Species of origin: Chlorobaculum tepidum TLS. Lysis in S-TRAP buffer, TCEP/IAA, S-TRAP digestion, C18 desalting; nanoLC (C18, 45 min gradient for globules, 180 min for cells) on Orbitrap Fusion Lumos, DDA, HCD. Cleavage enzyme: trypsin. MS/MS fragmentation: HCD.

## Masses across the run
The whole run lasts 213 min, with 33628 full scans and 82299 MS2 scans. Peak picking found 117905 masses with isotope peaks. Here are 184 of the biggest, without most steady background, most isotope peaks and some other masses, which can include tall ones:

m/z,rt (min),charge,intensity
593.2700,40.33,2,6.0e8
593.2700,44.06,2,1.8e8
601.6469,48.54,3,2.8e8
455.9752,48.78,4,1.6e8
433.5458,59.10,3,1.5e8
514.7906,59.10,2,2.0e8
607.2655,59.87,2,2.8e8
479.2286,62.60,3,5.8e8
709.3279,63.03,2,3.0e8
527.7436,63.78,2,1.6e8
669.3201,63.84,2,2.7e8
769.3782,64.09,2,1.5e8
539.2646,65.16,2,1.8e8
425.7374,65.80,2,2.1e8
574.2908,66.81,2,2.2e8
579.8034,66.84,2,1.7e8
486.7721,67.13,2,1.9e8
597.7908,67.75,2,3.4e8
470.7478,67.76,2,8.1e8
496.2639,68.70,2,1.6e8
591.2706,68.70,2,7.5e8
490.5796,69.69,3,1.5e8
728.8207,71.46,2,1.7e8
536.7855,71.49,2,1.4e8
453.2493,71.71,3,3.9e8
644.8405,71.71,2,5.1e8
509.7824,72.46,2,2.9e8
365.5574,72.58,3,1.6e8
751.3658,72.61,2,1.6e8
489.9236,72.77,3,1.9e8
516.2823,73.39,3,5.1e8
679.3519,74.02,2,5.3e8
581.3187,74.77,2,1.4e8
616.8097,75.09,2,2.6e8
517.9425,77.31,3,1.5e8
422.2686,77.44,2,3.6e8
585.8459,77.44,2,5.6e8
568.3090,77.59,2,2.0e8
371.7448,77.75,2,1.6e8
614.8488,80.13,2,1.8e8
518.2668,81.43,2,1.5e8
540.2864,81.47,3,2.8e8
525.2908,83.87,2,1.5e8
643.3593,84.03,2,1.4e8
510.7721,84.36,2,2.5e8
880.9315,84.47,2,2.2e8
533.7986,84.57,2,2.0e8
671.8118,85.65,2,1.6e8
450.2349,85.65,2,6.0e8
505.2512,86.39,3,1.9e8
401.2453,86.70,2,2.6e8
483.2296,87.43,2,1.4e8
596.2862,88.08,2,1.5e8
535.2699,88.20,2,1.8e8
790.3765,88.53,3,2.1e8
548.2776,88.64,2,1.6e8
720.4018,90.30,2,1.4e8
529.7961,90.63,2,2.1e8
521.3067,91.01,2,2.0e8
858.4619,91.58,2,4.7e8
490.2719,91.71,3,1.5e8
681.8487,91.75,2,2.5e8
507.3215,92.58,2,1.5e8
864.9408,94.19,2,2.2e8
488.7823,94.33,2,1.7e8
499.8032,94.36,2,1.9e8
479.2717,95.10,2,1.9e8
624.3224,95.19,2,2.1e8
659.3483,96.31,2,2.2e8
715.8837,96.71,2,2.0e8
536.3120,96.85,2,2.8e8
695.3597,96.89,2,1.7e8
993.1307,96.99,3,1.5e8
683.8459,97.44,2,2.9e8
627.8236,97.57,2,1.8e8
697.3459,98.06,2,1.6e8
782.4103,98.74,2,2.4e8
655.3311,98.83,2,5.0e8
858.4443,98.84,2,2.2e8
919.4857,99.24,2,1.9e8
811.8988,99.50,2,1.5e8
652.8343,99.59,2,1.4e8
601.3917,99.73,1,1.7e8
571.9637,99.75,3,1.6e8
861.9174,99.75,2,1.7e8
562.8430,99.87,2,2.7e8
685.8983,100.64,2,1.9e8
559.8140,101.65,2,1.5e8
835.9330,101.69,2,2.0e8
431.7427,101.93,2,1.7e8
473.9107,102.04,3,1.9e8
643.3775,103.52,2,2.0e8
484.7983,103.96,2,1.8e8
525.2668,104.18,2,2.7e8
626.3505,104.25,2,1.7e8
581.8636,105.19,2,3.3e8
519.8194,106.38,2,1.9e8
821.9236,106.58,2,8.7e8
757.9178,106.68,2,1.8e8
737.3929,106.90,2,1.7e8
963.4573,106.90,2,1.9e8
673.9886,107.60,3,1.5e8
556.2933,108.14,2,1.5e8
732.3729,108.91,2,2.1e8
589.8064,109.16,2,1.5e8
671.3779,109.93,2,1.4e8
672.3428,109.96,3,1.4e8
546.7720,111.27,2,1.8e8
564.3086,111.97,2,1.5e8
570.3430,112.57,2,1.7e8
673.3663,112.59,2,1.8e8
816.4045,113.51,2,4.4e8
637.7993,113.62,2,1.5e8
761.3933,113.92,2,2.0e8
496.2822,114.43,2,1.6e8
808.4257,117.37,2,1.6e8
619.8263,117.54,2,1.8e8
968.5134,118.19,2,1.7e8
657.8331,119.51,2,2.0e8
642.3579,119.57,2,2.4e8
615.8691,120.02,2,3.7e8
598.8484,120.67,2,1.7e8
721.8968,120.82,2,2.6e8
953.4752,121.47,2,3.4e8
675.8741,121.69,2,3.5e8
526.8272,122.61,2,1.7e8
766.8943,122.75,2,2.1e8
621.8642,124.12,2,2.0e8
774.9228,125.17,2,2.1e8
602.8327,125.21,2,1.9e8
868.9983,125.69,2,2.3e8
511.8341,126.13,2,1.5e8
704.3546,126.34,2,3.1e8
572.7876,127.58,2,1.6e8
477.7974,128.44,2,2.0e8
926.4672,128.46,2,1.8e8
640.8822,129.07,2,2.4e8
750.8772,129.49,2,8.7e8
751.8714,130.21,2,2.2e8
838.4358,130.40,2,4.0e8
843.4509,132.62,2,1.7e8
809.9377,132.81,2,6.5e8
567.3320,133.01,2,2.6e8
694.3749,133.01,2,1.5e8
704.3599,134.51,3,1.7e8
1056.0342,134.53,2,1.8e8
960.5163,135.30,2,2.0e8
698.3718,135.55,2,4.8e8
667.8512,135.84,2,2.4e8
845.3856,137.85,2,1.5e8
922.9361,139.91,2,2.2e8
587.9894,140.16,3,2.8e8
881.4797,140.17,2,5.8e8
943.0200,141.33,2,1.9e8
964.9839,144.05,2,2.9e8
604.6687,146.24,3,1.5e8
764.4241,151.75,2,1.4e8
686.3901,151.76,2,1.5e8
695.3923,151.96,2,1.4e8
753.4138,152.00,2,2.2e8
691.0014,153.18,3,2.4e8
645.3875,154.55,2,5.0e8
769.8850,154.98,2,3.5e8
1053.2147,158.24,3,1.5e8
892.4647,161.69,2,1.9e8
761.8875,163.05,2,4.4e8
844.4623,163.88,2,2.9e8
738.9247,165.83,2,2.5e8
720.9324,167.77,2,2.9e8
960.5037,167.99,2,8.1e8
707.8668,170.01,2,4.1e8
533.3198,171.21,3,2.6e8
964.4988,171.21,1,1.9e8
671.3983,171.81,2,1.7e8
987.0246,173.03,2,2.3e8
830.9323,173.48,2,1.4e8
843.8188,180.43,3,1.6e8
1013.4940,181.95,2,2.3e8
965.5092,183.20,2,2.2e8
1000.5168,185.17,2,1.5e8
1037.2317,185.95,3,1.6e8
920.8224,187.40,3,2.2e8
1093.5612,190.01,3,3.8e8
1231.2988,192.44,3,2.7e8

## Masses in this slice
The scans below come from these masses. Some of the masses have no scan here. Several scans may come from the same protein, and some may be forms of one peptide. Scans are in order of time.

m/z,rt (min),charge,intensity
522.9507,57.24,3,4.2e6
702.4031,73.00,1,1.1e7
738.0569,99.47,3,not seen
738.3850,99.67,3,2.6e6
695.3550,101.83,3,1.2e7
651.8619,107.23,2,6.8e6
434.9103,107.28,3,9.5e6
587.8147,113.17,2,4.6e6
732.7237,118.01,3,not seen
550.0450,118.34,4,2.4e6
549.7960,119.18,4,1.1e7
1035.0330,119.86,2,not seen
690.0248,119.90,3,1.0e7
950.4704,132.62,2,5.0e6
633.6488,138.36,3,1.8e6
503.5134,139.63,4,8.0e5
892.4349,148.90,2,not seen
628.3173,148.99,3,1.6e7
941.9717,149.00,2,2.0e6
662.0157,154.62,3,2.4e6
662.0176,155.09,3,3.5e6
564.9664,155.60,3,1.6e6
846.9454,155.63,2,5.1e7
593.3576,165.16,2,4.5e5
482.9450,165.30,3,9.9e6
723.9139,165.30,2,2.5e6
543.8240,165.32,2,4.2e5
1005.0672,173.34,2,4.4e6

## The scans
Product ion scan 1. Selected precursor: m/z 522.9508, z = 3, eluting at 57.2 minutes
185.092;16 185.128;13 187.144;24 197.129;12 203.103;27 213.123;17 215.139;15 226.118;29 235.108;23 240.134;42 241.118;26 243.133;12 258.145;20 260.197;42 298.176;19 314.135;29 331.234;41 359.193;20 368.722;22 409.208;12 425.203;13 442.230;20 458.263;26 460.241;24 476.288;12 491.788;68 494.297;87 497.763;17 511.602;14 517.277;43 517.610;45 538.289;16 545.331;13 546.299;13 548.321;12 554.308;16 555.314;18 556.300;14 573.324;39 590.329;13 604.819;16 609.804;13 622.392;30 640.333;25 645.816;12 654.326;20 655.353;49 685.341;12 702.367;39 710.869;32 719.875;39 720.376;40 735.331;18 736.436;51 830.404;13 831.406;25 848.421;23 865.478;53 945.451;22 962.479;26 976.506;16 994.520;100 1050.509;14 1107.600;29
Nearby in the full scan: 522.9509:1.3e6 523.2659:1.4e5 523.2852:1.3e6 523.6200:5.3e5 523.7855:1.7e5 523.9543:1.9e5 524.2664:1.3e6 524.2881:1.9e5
Peak labels:
260.20: y2
331.23: y3
494.30: y4
622.39: y5
736.44: y6
368.72: y6(2+)
865.48: y7
994.52: y8
497.76: y8(2+)
1107.60: y9
554.31: y9(2+)
655.35: y11(2+)
719.88: y12(2+)
258.15: b2
359.19: b3
460.24: b4
573.32: b5
702.37: b6
831.41: b7
945.45: b8
654.33: b11(2+)
710.87: b12(2+)
476.29: y4-18
976.51: y8-18
240.13: b2-18
241.12: b2-17
442.23: b4-18
555.31: b5-18
556.30: b5-17
685.34: b6-17
609.80: b10-18(2+)
645.82: b11-17(2+)
545.33: a5
517.28: prec-17(3+)
185.09: int TT-18
185.13: int AI
187.14: int TI-28
197.13: int TI-18
203.10: int TT
215.14: int TI
235.11: int YA
243.13: int IE
517.61: prec-17(3+) iso1
720.38: y12(2+) iso1
Candidate peptides:
1. KETTIEENKYAIK	0.99

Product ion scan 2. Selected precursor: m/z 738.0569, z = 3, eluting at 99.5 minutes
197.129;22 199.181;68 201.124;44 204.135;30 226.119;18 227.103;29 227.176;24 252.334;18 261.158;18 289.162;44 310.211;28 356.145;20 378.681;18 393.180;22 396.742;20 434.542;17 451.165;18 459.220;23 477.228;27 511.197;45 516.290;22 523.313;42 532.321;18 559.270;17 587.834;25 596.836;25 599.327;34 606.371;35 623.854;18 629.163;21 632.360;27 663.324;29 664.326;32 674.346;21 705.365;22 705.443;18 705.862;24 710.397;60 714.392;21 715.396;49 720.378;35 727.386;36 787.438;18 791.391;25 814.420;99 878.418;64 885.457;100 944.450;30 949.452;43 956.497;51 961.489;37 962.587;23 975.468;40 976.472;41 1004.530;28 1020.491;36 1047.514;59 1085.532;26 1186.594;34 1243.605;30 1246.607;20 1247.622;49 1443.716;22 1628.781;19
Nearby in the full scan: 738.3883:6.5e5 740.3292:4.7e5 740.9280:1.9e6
Peak labels:
289.16: y2
516.29: y4
663.32: y5
791.39: y6
878.42: y7
949.45: y8
1020.49: y9
606.37: b6
705.44: b7
396.74: b8(2+)
962.59: b10
532.32: b11(2+)
596.84: b12(2+)
632.36: b13(2+)
599.33: y5-64
727.39: y6-64
814.42: y7-64
885.46: y8-64
956.50: y9-64
1085.53: y10-64
1243.61: y12-64
1443.72: y14-64
523.31: b11-18(2+)
587.83: b12-18(2+)
623.85: b13-17(2+)
Candidate peptides:
1. KAGLVHVSLGTEAASQM[+15.9949]NLNR	0.99

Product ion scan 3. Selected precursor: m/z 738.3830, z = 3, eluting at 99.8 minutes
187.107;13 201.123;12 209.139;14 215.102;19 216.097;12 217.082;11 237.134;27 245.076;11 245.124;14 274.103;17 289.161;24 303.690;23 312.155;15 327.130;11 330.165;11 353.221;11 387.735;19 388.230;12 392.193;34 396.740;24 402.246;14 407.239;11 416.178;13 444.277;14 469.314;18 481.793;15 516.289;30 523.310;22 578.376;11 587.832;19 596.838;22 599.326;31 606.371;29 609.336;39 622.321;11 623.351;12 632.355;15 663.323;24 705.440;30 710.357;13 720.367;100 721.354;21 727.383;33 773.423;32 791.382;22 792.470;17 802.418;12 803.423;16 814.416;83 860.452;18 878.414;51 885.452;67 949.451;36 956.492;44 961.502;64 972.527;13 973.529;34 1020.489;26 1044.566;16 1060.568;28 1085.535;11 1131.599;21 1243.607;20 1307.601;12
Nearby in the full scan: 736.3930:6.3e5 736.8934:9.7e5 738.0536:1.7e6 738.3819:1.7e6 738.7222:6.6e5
Peak labels:
289.16: y2
402.25: y3
516.29: y4
663.32: y5
791.38: y6
878.41: y7
949.45: y8
1020.49: y9
1307.60: y12
469.31: b5
606.37: b6
303.69: b6(2+)
705.44: b7
353.22: b7(2+)
792.47: b8
396.74: b8(2+)
481.79: b10(2+)
596.84: b12(2+)
632.36: b13(2+)
599.33: y5-64
727.38: y6-64
814.42: y7-64
885.45: y8-64
956.49: y9-64
1085.54: y10-64
1243.61: y12-64
387.74: b8-18(2+)
388.23: b8-17(2+)
444.28: b9-18(2+)
523.31: b11-18(2+)
587.83: b12-18(2+)
623.35: b13-18(2+)
578.38: a6
407.24: int GLVH
Candidate peptides:
1. KAGLVHVSLGTEAASQM[+15.9949]NLNR via the M+1 peak	0.90

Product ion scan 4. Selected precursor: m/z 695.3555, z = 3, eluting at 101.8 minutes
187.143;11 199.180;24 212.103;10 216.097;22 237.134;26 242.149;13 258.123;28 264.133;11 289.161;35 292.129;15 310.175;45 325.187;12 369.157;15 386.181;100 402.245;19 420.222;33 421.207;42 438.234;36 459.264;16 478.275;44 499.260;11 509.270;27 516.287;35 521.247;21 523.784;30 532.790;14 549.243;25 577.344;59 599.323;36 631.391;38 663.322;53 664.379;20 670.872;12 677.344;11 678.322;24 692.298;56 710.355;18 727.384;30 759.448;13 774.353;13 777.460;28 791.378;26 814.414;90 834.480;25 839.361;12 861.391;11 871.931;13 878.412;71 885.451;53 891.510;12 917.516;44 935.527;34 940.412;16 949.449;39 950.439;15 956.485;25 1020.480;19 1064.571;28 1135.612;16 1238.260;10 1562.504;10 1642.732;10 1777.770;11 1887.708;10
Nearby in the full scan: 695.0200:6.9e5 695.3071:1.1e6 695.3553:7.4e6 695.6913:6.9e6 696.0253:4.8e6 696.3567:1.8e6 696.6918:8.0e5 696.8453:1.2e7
Against scan 2, the neutral mass is about 128.10 Da lighter. Shared peaks include that scan's y2, y4, y5, y6, y7, y8 and y9. Shifted by that mass, divided by the ion's charge: scan 2's b6 to 478.28 (b5 here), b7 to 577.34 (b6 here), b10 to 834.48 (b9 here), b12(2+) to 532.79 (b11(2+) here).
Peak labels:
289.16: y2
402.25: y3
516.29: y4
663.32: y5
791.38: y6
878.41: y7
949.45: y8
1020.48: y9
242.15: b3
478.28: b5
577.34: b6
664.38: b7
777.46: b8
834.48: b9
935.53: b10
1064.57: b11
532.79: b11(2+)
1135.61: b12
499.26: y4-17
599.32: y5-64
727.38: y6-64
774.35: y6-17
814.41: y7-64
861.39: y7-17
885.45: y8-64
956.49: y9-64
759.45: b8-18
917.52: b10-18
459.26: b10-18(2+)
523.78: b11-18(2+)
216.10: int SQ
237.13: int VH
Candidate peptides:
1. AGLVHVSLGTEAASQM[+15.9949]NLNR	0.99

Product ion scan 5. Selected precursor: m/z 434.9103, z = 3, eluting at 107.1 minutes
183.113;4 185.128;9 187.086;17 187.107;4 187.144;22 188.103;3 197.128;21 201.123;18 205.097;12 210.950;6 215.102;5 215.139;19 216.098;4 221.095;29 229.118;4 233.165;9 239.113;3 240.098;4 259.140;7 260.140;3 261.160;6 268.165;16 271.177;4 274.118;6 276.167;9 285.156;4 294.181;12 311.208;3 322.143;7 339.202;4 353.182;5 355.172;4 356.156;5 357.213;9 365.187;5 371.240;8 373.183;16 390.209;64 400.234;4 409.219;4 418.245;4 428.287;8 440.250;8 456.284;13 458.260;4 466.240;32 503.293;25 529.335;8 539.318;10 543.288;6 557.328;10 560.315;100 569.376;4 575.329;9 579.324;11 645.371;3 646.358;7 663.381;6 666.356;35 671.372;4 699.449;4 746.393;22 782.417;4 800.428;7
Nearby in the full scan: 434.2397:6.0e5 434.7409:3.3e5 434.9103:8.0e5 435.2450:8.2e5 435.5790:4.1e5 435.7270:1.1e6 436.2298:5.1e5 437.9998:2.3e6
Peak labels:
276.17: y2
390.21: y3
503.29: y4
560.32: y5
746.39: y6
357.21: b3
456.28: b4
557.33: b5
800.43: b7
259.14: y2-17
373.18: y3-17
543.29: y5-17
365.19: y6-17(2+)
339.20: b3-18
539.32: b5-18
782.42: b7-18
428.29: a4
529.34: a5
183.11: int VT-18
187.11: int DV-28
188.10: int NT-28
201.12: int VT
215.10: int DV
216.10: int NT
229.12: int LD
285.16: int GIN
Candidate peptides:
1. KLDVTWGINTR	0.99
Apparently also in the isolation window: GFSLGFSR, charge 2, m/z 435.73; its peaks: b2 205.10, y3 409.22, y4 466.24, y5 579.32, y6 666.36

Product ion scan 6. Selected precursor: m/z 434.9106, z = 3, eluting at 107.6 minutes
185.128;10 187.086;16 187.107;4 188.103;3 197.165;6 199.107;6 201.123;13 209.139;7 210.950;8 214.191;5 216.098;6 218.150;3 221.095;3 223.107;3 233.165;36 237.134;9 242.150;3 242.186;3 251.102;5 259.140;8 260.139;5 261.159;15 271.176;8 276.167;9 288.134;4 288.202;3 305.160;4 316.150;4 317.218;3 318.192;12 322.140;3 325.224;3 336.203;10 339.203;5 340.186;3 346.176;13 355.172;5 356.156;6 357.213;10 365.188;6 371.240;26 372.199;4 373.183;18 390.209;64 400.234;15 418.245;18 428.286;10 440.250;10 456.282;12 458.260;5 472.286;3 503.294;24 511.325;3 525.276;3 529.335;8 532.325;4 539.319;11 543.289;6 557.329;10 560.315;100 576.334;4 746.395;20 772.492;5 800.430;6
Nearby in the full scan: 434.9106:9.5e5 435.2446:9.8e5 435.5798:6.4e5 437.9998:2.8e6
The same precursor as scan 5. Shared peaks include scan 5's b4, b5, b7, y2, y3, y4, y5 and y6.
Peak labels:
276.17: y2
390.21: y3
503.29: y4
560.32: y5
746.40: y6
242.19: b2
357.21: b3
456.28: b4
557.33: b5
800.43: b7
259.14: y2-17
372.20: y3-18
373.18: y3-17
543.29: y5-17
365.19: y6-17(2+)
339.20: b3-18
340.19: b3-17
539.32: b5-18
214.19: a2
428.29: a4
529.34: a5
188.10: int NT-28
201.12: int VT
216.10: int NT
260.14: int TW-28
288.13: int TW
316.15: int DVT
Candidate peptides:
1. KLDVTWGINTR	0.99

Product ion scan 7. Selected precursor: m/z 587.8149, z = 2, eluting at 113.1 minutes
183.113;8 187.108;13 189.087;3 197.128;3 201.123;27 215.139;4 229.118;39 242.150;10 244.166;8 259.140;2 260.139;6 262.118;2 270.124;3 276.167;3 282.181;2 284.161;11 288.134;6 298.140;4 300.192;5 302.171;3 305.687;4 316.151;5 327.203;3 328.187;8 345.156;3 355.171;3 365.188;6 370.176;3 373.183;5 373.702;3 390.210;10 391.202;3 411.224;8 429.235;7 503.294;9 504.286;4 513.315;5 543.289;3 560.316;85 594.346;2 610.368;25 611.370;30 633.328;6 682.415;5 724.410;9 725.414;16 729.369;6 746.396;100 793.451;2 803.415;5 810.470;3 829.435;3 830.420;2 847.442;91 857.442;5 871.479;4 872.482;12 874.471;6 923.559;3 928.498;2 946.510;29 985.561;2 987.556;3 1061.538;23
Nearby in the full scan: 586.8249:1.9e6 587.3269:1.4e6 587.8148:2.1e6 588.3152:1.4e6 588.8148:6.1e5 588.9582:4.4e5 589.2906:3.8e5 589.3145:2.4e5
Compared with scan 5, the neutral mass is about 128.09 Da lighter. The peaks in common include that scan's y2, y3, y4, y5 and y6. Moved by the same mass: scan 5's b3 to 229.12 (b2 here), b4 to 328.19 (b3 here), b5 to 429.24 (b4 here).
Peak labels:
276.17: y2
390.21: y3
503.29: y4
560.32: y5
746.40: y6
373.70: y6(2+)
847.44: y7
946.51: y8
1061.54: y9
229.12: b2
328.19: b3
429.24: b4
259.14: y2-17
373.18: y3-17
543.29: y5-17
729.37: y6-17
365.19: y6-17(2+)
829.44: y7-18
830.42: y7-17
928.50: y8-18
411.22: b4-18
201.12: a2
300.19: a3
260.14: int TW-28
270.12: int TW-18
288.13: int TW
298.14: int DVT-18
316.15: int DVT
345.16: int TWG
Candidate peptides:
1. LDVTWGINTR	0.99
Apparently also in the isolation window: STLFNPPAGLR, charge 2, m/z 586.82; its peaks: b2 189.09, b3 302.17, y5 513.32, y6 610.37, y7 724.41, y8 871.48

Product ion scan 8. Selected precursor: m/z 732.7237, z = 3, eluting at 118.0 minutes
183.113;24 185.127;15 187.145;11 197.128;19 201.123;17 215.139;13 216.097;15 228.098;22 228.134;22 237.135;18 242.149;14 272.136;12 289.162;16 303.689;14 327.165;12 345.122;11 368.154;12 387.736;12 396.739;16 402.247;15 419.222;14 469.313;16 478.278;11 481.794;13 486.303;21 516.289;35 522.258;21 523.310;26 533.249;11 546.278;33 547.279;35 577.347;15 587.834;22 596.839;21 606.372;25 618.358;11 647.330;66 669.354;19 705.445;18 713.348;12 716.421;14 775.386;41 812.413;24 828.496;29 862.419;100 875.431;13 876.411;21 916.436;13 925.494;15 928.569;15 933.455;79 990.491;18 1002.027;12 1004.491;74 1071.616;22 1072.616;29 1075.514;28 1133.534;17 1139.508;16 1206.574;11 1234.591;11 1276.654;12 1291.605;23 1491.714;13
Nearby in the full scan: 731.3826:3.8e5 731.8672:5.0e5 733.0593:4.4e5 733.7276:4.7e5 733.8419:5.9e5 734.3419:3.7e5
Against scan 2, this peptide measures about 16.00 Da lighter. The peaks in common include that scan's b6, b7, b8(2+), b12(2+), y2 and y4. Moved by the same mass: that scan's y5 to 647.33, y6 to 775.39, y7 to 862.42, y8 to 933.46, y9 to 1004.49.
Peak labels:
289.16: y2
402.25: y3
516.29: y4
647.33: y5
775.39: y6
862.42: y7
933.46: y8
1004.49: y9
1133.53: y10
1234.59: y11
1291.61: y12
1491.71: y14
469.31: b5
606.37: b6
303.69: b6(2+)
705.45: b7
396.74: b8(2+)
481.79: b10(2+)
596.84: b12(2+)
272.14: y2-17
916.44: y8-17
990.49: y19-17(2+)
183.11: b2-17
387.74: b8-18(2+)
523.31: b11-18(2+)
587.83: b12-18(2+)
201.12: int SL
216.10: int SQ
228.13: int NL
237.14: int VH
242.15: int AGL
Candidate peptides:
1. KAGLVHVSLGTEAASQMNLNR	0.99

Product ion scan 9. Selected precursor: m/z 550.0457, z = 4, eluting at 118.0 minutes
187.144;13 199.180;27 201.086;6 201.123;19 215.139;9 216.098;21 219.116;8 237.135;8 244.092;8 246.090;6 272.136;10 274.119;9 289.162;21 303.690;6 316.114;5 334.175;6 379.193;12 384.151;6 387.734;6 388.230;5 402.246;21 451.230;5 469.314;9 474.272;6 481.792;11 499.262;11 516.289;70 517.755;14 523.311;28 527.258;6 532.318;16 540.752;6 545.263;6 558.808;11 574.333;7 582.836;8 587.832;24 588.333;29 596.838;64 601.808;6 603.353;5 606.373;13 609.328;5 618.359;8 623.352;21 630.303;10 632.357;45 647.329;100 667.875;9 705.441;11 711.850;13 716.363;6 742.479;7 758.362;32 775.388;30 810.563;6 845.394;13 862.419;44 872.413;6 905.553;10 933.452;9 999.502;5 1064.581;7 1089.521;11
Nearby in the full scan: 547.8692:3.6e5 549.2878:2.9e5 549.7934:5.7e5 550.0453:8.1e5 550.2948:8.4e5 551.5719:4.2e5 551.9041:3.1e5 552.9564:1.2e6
Peak labels:
289.16: y2
402.25: y3
516.29: y4
647.33: y5
775.39: y6
862.42: y7
933.45: y8
469.31: b5
606.37: b6
303.69: b6(2+)
705.44: b7
905.55: b9
481.79: b10(2+)
532.32: b11(2+)
596.84: b12(2+)
632.36: b13(2+)
667.88: b14(2+)
272.14: y2-17
499.26: y4-17
630.30: y5-17
758.36: y6-17
845.39: y7-17
387.73: b8-18(2+)
388.23: b8-17(2+)
523.31: b11-18(2+)
587.83: b12-18(2+)
623.35: b13-18(2+)
201.09: int EA
201.12: int SL
216.10: int SQ
237.14: int VH
246.09: int MN
588.33: b12-18(2+) iso1
Candidate peptides:
1. KAGLVHVSLGTEAASQMNLNR via the M+1 peak	0.99

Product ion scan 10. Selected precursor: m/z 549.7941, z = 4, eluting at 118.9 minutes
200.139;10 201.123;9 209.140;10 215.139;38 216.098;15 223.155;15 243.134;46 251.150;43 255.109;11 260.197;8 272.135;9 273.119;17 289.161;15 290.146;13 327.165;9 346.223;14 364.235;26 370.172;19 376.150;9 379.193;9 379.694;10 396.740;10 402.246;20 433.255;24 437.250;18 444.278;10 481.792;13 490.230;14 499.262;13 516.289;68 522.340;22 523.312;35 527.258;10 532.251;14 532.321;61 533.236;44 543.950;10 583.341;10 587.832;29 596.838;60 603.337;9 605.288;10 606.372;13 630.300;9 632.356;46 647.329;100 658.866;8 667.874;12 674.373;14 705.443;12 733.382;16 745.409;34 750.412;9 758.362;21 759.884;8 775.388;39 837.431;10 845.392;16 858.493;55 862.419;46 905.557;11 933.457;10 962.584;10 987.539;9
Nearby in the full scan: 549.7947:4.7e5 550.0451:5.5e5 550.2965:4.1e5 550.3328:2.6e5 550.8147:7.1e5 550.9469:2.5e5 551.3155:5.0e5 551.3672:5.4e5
The same neutral mass as scan 8, at another charge. Recurring here: that scan's b12(2+), y2, y3, y4, y5, y6, y7 and y8.
Peak labels:
289.16: y2
402.25: y3
516.29: y4
647.33: y5
775.39: y6
862.42: y7
933.46: y8
200.14: b2
606.37: b6
705.44: b7
396.74: b8(2+)
905.56: b9
962.58: b10
481.79: b10(2+)
532.32: b11(2+)
596.84: b12(2+)
632.36: b13(2+)
667.87: b14(2+)
272.14: y2-17
499.26: y4-17
630.30: y5-17
758.36: y6-17
845.39: y7-17
444.28: b9-18(2+)
523.31: b11-18(2+)
587.83: b12-18(2+)
658.87: b14-18(2+)
201.12: int SL
216.10: int SQ
437.25: int HVSL
Candidate peptides:
1. KAGLVHVSLGTEAASQMNLNR	0.99

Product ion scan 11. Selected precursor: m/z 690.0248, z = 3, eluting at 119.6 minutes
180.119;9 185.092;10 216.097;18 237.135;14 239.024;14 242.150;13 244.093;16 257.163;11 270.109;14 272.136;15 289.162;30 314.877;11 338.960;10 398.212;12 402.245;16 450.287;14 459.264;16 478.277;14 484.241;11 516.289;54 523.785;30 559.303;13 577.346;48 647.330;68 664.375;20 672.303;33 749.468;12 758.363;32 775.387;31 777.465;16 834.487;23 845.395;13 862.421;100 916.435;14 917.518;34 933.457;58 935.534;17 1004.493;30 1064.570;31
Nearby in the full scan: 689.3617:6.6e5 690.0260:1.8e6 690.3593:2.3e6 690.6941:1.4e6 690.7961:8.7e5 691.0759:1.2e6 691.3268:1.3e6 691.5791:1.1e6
Relative to scan 4, the neutral mass is about 15.99 Da lighter. Shared peaks include that scan's b7, b8, b9, b10, b11, y2, y3 and y4. Shifted by that mass: scan 4's y5 to 647.33, y6 to 775.39, y7 to 862.42, y8 to 933.46, y9 to 1004.49.
Peak labels:
289.16: y2
402.25: y3
516.29: y4
647.33: y5
775.39: y6
862.42: y7
933.46: y8
1004.49: y9
242.15: b3
478.28: b5
577.35: b6
664.38: b7
777.47: b8
834.49: b9
935.53: b10
1064.57: b11
272.14: y2-17
758.36: y6-17
845.40: y7-17
916.44: y8-17
917.52: b10-18
459.26: b10-18(2+)
523.79: b11-18(2+)
559.30: b12-18(2+)
749.47: a8
216.10: int SQ
237.14: int VH
Candidate peptides:
1. AGLVHVSLGTEAASQMNLNR	0.99

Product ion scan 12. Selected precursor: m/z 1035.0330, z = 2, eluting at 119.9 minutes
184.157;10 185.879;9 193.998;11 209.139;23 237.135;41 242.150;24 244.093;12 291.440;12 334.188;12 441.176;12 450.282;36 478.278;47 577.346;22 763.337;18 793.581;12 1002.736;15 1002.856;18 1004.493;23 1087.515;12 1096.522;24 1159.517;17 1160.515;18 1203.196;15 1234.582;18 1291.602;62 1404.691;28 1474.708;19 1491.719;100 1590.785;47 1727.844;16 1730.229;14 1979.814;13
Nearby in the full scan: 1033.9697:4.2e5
Peak labels:
1004.49: y9
1234.58: y11
1291.60: y12
1404.69: y13
1491.72: y14
1590.79: y15
1727.84: y16
242.15: b3
478.28: b5
577.35: b6
450.28: a5
209.14: int VH-28
237.14: int VH
Candidate peptides:
1. AGLVHVSLGTEAASQMNLNR via the M+1 peak	0.90

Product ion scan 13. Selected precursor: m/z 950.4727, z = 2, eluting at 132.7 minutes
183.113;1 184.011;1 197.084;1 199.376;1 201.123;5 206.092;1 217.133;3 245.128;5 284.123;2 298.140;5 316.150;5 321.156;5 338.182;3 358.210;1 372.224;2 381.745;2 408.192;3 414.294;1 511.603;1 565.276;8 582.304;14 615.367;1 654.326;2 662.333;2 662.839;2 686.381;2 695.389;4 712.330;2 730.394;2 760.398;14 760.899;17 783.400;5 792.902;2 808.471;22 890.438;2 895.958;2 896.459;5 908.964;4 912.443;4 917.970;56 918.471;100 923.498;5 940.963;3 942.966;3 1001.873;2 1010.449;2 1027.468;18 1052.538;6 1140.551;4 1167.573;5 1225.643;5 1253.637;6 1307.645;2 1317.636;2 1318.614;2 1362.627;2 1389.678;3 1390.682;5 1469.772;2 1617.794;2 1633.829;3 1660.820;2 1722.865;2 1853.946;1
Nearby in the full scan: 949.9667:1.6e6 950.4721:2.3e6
Peak labels:
338.18: y2
582.30: y4
695.39: y5
808.47: y6
923.50: y7
1052.54: y8
1167.57: y9
662.33: y10(2+)
201.12: b2
316.15: b3
1317.64: b11
321.16: y2-17
565.28: y4-17
783.40: y12-18(2+)
183.11: b2-18
298.14: b3-18
912.44: b8-64
1027.47: b9-64
1140.55: b10-64
1253.64: b11-64
1660.82: b14-64
917.97: prec-64(2+)
940.96: prec-18(2+)
358.21: int LPF
408.19: int PFY
662.84: y10(2+) iso1
918.47: prec-64(2+) iso1
Candidate peptides:
1. VTDIM[+15.9949]RDEDLLPFYR via the M+1 peak	0.99

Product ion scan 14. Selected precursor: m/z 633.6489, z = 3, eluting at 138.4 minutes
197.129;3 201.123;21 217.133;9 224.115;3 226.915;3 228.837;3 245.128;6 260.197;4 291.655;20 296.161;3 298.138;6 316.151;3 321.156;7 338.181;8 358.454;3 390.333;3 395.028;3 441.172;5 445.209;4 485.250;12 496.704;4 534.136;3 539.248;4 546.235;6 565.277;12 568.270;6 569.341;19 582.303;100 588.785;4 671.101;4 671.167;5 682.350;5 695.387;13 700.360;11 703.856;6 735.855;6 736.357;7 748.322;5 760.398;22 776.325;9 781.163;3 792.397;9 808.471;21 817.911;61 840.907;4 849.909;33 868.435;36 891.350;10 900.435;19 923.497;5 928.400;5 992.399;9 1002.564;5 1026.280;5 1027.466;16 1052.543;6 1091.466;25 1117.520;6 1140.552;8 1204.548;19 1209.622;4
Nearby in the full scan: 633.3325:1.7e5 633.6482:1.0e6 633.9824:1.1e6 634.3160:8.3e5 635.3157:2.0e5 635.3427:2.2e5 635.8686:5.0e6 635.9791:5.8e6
Peak labels:
338.18: y2
485.25: y3
582.30: y4
291.66: y4(2+)
695.39: y5
808.47: y6
923.50: y7
1052.54: y8
735.86: y11(2+)
792.40: y12(2+)
849.91: y13(2+)
900.44: y14(2+)
201.12: b2
316.15: b3
1091.47: b9
546.24: b9(2+)
1204.55: b10
321.16: y2-17
565.28: y4-17
703.86: y11-64(2+)
760.40: y12-64(2+)
817.91: y13-64(2+)
840.91: y13-18(2+)
868.44: y14-64(2+)
298.14: b3-18
1027.47: b9-64
1140.55: b10-64
217.13: int PF-28
245.13: int PF
736.36: y11(2+) iso1
Candidate peptides:
1. VTDIM[+15.9949]RDEDLLPFYR	0.99

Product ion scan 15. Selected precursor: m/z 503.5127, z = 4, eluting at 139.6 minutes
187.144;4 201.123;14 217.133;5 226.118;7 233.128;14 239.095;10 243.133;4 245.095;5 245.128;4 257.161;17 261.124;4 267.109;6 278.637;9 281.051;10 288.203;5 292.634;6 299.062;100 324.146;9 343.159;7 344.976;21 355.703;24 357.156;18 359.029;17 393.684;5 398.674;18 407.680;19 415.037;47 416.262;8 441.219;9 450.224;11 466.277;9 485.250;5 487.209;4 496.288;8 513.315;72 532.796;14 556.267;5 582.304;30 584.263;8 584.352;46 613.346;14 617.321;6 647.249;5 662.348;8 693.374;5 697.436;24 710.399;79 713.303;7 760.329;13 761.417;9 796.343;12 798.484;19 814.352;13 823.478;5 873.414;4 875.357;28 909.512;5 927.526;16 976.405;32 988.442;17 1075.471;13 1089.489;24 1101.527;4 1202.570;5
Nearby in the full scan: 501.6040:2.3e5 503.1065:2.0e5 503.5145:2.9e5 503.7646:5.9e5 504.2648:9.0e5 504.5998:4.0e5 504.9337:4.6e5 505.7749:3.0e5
Peak labels:
466.28: y3
613.35: y4
710.40: y5
355.70: y5(2+)
823.48: y6
201.12: b2
1075.47: b9
693.37: y5-17
582.30: y9-17(2+)
Candidate peptides:
1. VTDIMRDEDLLPFYRK	0.90

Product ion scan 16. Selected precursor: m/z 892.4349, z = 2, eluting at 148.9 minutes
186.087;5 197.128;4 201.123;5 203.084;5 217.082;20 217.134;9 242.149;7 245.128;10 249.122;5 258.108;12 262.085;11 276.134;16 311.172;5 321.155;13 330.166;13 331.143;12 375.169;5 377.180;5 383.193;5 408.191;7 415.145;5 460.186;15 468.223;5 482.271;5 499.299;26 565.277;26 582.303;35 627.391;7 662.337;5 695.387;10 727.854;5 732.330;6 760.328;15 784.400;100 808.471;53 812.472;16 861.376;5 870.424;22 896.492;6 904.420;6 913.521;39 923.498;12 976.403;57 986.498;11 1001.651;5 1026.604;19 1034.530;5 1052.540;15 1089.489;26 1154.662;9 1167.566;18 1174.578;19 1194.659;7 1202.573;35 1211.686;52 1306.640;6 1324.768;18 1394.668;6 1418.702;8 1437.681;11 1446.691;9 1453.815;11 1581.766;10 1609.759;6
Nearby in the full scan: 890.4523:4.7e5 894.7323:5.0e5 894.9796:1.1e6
Relative to scan 14, this peptide measures about 115.07 Da lighter. Recurring here: scan 14's y4, y5, y6, y7 and y8. Shifted by that mass: that scan's b9 to 976.40 (b8 here), b10 to 1089.49 (b9 here).
Peak labels:
582.30: y4
695.39: y5
808.47: y6
923.50: y7
1052.54: y8
1167.57: y9
662.34: y10(2+)
727.85: y11(2+)
784.40: y12(2+)
217.08: b2
330.17: b3
732.33: b6
861.38: b7
976.40: b8
1089.49: b9
1202.57: b10
1446.69: b12
1609.76: b13
321.16: y2-17
468.22: y3-17
565.28: y4-17
1034.53: y8-18
1306.64: y10-17
1437.68: y11-17
1174.58: a10
1418.70: a12
1581.77: a13
217.13: int PF-28
245.13: int PF
408.19: int PFY
Candidate peptides:
1. TDIMRDEDLLPFYR	0.99

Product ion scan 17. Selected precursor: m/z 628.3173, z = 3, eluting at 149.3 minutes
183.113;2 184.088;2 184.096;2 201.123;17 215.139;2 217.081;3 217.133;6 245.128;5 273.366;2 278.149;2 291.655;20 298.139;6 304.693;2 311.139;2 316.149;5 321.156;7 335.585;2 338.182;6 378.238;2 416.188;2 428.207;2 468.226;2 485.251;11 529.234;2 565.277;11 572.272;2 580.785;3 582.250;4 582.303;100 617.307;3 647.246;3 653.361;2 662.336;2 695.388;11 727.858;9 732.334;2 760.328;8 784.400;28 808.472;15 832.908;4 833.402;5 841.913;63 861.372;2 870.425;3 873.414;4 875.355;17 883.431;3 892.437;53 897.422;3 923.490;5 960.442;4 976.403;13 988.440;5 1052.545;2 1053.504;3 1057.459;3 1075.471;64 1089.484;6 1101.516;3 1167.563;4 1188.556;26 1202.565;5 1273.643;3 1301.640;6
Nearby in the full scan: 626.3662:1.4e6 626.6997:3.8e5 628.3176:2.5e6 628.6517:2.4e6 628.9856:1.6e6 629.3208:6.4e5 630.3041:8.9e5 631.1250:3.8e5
Compared with scan 14, the neutral mass is about 15.99 Da lighter. The peaks in common include scan 14's y2, y3, y4, y4(2+), y5, y6, y7 and y8. Shifted by that mass, divided by the ion's charge: scan 14's b9 to 1075.47, b10 to 1188.56, y11(2+) to 727.86, y12(2+) to 784.40, y13(2+) to 841.91.
Peak labels:
338.18: y2
485.25: y3
582.30: y4
291.66: y4(2+)
695.39: y5
808.47: y6
923.49: y7
1052.55: y8
1167.56: y9
662.34: y10(2+)
727.86: y11(2+)
784.40: y12(2+)
841.91: y13(2+)
892.44: y14(2+)
201.12: b2
316.15: b3
960.44: b8
1075.47: b9
1188.56: b10
1301.64: b11
321.16: y2-17
468.23: y3-17
565.28: y4-17
832.91: y13-18(2+)
833.40: y13-17(2+)
883.43: y14-18(2+)
183.11: b2-18
298.14: b3-18
1057.46: b9-18
529.23: b9-18(2+)
1273.64: a11
217.08: int TD
217.13: int PF-28
245.13: int PF
311.14: int FY
Candidate peptides:
1. VTDIMRDEDLLPFYR	0.99

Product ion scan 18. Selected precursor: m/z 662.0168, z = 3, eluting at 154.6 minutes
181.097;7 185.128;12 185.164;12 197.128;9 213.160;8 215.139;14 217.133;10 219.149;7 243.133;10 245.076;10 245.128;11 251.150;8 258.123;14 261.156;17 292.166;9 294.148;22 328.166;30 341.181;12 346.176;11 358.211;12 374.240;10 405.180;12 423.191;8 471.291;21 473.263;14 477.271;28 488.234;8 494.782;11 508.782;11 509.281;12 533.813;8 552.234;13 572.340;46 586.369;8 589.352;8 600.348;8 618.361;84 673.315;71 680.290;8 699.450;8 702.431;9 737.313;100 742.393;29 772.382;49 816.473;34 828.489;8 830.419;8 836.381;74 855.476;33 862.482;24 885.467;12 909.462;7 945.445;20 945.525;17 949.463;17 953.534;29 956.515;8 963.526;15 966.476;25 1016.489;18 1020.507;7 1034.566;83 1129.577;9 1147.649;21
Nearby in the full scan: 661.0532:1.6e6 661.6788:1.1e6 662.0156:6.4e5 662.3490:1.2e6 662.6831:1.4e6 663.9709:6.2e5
Peak labels:
261.16: y2
374.24: y3
572.34: y5
830.42: y7
945.45: y8
1016.49: y9
1129.58: y10
292.17: b2
742.39: b6
855.48: b7
Candidate peptides:
1. YKVGFFILADEEPTINK	0.98
Apparently also in the isolation window: KSALAFPFTAIVGQEEM[+15.9949]K, charge 3, m/z 661.68; its peaks: y2 294.15, y3 423.19, b5 471.29, y4 552.23, b6 618.36, y5 680.29, y6 737.31, y7 836.38, b8 862.48, y8 949.46, b9 963.53, y9 1020.51, b10 1034.57, b11 1147.65

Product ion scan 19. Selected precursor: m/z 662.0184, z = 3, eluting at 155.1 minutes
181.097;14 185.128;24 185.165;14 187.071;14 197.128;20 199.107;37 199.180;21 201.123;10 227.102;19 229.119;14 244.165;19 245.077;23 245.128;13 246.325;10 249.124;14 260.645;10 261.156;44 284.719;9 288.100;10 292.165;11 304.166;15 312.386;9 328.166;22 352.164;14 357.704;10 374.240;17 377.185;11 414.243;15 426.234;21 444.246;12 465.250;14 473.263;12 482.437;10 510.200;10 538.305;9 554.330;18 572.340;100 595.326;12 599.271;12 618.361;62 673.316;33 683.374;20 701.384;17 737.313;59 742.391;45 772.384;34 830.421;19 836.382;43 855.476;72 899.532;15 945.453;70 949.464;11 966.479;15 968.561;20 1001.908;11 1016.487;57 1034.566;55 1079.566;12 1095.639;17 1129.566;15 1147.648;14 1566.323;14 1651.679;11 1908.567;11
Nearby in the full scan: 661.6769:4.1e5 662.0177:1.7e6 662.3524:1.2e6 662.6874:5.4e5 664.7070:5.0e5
The same precursor as scan 18. Recurring here: scan 18's b7, y2, y3, y5, y7, y8, y9 and y10.
Peak labels:
261.16: y2
374.24: y3
572.34: y5
701.38: y6
830.42: y7
945.45: y8
1016.49: y9
1129.57: y10
292.17: b2
595.33: b5
742.39: b6
855.48: b7
968.56: b8
554.33: y5-18
683.37: y6-18
304.17: int VGF
352.16: int GFF
426.23: int PTIN
465.25: int GFFI
Candidate peptides:
1. YKVGFFILADEEPTINK	0.99
Apparently also in the isolation window: KSALAFPFTAIVGQEEM[+15.9949]K, charge 3, m/z 661.68; its peaks: b6 618.36, y6 737.31, y7 836.38, y8 949.46, b10 1034.57, b11 1147.65

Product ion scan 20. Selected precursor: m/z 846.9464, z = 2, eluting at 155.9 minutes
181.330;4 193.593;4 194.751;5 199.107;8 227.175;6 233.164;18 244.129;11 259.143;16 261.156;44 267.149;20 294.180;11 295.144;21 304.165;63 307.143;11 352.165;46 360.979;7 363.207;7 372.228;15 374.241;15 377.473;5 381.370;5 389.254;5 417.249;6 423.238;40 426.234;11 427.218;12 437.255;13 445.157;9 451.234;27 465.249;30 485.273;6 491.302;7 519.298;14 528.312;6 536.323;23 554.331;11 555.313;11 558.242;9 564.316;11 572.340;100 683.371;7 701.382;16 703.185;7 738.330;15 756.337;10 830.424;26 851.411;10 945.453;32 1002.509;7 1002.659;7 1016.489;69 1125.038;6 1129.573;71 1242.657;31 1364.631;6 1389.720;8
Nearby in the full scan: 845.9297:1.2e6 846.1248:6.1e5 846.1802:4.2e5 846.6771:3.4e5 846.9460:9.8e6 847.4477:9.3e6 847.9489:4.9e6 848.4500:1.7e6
Compared with scan 18, the neutral mass is about 291.15 Da lighter. Shared peaks include scan 18's y2, y3, y5, y7, y8, y9 and y10. Moved by the same mass: scan 18's b6 to 451.23 (b4 here), b7 to 564.32 (b5 here).
Peak labels:
261.16: y2
374.24: y3
572.34: y5
701.38: y6
830.42: y7
945.45: y8
1016.49: y9
1129.57: y10
1242.66: y11
1389.72: y12
304.17: b3
451.23: b4
564.32: b5
244.13: y2-17
554.33: y5-18
555.31: y5-17
683.37: y6-18
423.24: a4
536.32: a5
199.11: int PT
227.18: int IL
267.15: int FF-28
295.14: int FF
352.17: int GFF
426.23: int PTIN
445.16: int ADEE
465.25: int GFFI
Candidate peptides:
1. VGFFILADEEPTINK	0.99

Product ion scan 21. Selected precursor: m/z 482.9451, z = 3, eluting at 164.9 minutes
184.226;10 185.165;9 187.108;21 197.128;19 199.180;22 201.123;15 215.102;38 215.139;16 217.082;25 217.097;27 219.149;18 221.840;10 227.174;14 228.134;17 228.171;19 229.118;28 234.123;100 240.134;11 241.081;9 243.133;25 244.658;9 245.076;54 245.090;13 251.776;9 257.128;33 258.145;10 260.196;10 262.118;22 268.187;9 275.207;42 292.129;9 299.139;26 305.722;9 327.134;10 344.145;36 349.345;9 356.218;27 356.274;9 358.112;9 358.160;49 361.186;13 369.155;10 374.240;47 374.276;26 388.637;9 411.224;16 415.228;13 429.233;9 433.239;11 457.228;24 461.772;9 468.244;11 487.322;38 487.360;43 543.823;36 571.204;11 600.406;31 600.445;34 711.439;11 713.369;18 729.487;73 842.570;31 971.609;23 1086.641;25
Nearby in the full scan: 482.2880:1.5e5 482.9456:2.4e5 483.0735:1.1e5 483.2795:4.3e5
Peak labels:
275.21: y2
374.28: y3
487.36: y4
600.45: y5
729.49: y6
842.57: y7
971.61: y8
1086.64: y9
543.82: y9(2+)
262.12: b2
361.19: b3
245.09: b2-17
234.12: a2
344.15: int VDE
356.22: int IEI
358.16: int DEI
457.23: int VDEI
Candidate peptides:
1. NFVDEIEILVKK	0.99

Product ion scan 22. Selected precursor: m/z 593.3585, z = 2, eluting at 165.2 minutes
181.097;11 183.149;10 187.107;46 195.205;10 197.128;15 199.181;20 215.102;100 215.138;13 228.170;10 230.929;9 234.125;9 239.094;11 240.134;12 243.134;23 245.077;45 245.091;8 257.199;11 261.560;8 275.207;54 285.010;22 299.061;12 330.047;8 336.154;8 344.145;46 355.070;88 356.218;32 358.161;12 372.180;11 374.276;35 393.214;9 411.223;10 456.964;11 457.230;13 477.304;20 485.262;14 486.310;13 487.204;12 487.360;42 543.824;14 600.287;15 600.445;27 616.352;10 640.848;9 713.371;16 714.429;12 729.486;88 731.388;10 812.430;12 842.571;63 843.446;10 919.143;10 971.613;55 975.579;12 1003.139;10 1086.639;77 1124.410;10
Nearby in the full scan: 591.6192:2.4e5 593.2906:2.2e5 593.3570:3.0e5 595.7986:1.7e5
Compared with scan 21, the neutral mass is about 261.11 Da lighter. The peaks in common include scan 21's y3, y4, y5, y6, y7, y8, y9 and y9(2+).
Peak labels:
275.21: y2
374.28: y3
487.36: y4
600.45: y5
729.49: y6
842.57: y7
971.61: y8
486.31: y8(2+)
1086.64: y9
543.82: y9(2+)
215.10: b2
344.15: b3
457.23: b4
257.20: y2-18
477.30: y8-18(2+)
187.11: a2
215.14: int EI-28
228.17: int VK
243.13: int EI
245.08: int DE
356.22: int IEI
358.16: int DEI
485.26: int EIEI
487.20: int DEIE
Candidate peptides:
1. VDEIEILVKK	0.99

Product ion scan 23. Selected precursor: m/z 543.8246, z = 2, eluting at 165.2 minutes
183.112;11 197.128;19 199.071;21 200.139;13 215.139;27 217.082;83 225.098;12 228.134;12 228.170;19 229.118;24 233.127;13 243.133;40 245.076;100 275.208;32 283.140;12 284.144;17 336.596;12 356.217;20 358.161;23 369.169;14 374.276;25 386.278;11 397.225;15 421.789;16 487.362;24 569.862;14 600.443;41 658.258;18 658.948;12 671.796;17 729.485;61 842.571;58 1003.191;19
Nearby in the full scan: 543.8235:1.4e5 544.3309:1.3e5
Relative to scan 22, this peptide measures about 99.07 Da lighter. Recurring here: that scan's y2, y3, y4, y5, y6 and y7. Shifted by that mass: scan 22's b3 to 245.08 (b2 here), b4 to 358.16 (b3 here).
Peak labels:
275.21: y2
374.28: y3
487.36: y4
600.44: y5
729.49: y6
842.57: y7
421.79: y7(2+)
245.08: b2
358.16: b3
217.08: a2
215.14: int EI-28
228.17: int VK
243.13: int EI
356.22: int IEI
Candidate peptides:
1. DEIEILVKK	0.99

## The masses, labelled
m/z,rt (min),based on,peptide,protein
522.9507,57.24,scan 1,KETTIEENKYAIK,bchE
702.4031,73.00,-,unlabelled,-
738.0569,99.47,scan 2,KAGLVHVSLGTEAASQM[+15.9949]NLNR,bchE
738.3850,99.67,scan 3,KAGLVHVSLGTEAASQM[+15.9949]NLNR via the M+1 peak,bchE
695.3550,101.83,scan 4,AGLVHVSLGTEAASQM[+15.9949]NLNR,bchE
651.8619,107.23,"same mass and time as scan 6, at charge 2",KLDVTWGINTR,bchE
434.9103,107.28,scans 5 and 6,KLDVTWGINTR,bchE
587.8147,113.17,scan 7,LDVTWGINTR,bchE
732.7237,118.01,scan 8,KAGLVHVSLGTEAASQMNLNR,bchE
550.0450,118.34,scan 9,KAGLVHVSLGTEAASQMNLNR via the M+1 peak,bchE
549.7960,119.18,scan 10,KAGLVHVSLGTEAASQMNLNR,bchE
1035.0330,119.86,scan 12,AGLVHVSLGTEAASQMNLNR via the M+1 peak,bchE
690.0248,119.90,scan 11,AGLVHVSLGTEAASQMNLNR,bchE
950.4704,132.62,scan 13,VTDIM[+15.9949]RDEDLLPFYR via the M+1 peak,bchE
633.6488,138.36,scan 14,VTDIM[+15.9949]RDEDLLPFYR,bchE
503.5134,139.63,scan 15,VTDIMRDEDLLPFYRK,bchE
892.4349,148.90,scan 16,TDIMRDEDLLPFYR,bchE
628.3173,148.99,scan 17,VTDIMRDEDLLPFYR,bchE
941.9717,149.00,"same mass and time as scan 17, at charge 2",VTDIMRDEDLLPFYR,bchE
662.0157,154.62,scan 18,YKVGFFILADEEPTINK,bchE
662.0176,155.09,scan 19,YKVGFFILADEEPTINK,bchE
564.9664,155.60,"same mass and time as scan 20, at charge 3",VGFFILADEEPTINK,bchE
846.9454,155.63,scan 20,VGFFILADEEPTINK,bchE
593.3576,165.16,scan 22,VDEIEILVKK,bchE
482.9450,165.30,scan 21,NFVDEIEILVKK,bchE
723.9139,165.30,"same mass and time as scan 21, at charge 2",NFVDEIEILVKK,bchE
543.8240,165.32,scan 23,DEIEILVKK,bchE
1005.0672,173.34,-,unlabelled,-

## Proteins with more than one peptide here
- Scans 1, 2, 3, 4, 5, 6, 7, 8, 9, 10, 11, 12, 13, 14, 15, 16, 17, 18, 19, 20, 21, 22 and 23: 13 peptides of Magnesium-protoporphyrin IX monomethyl ester oxidative cyclase, 66 kDa subunit (bchE, H2VFK1). These scans cover residues 228-256, 270-316 and 319-331 of its 546 residues.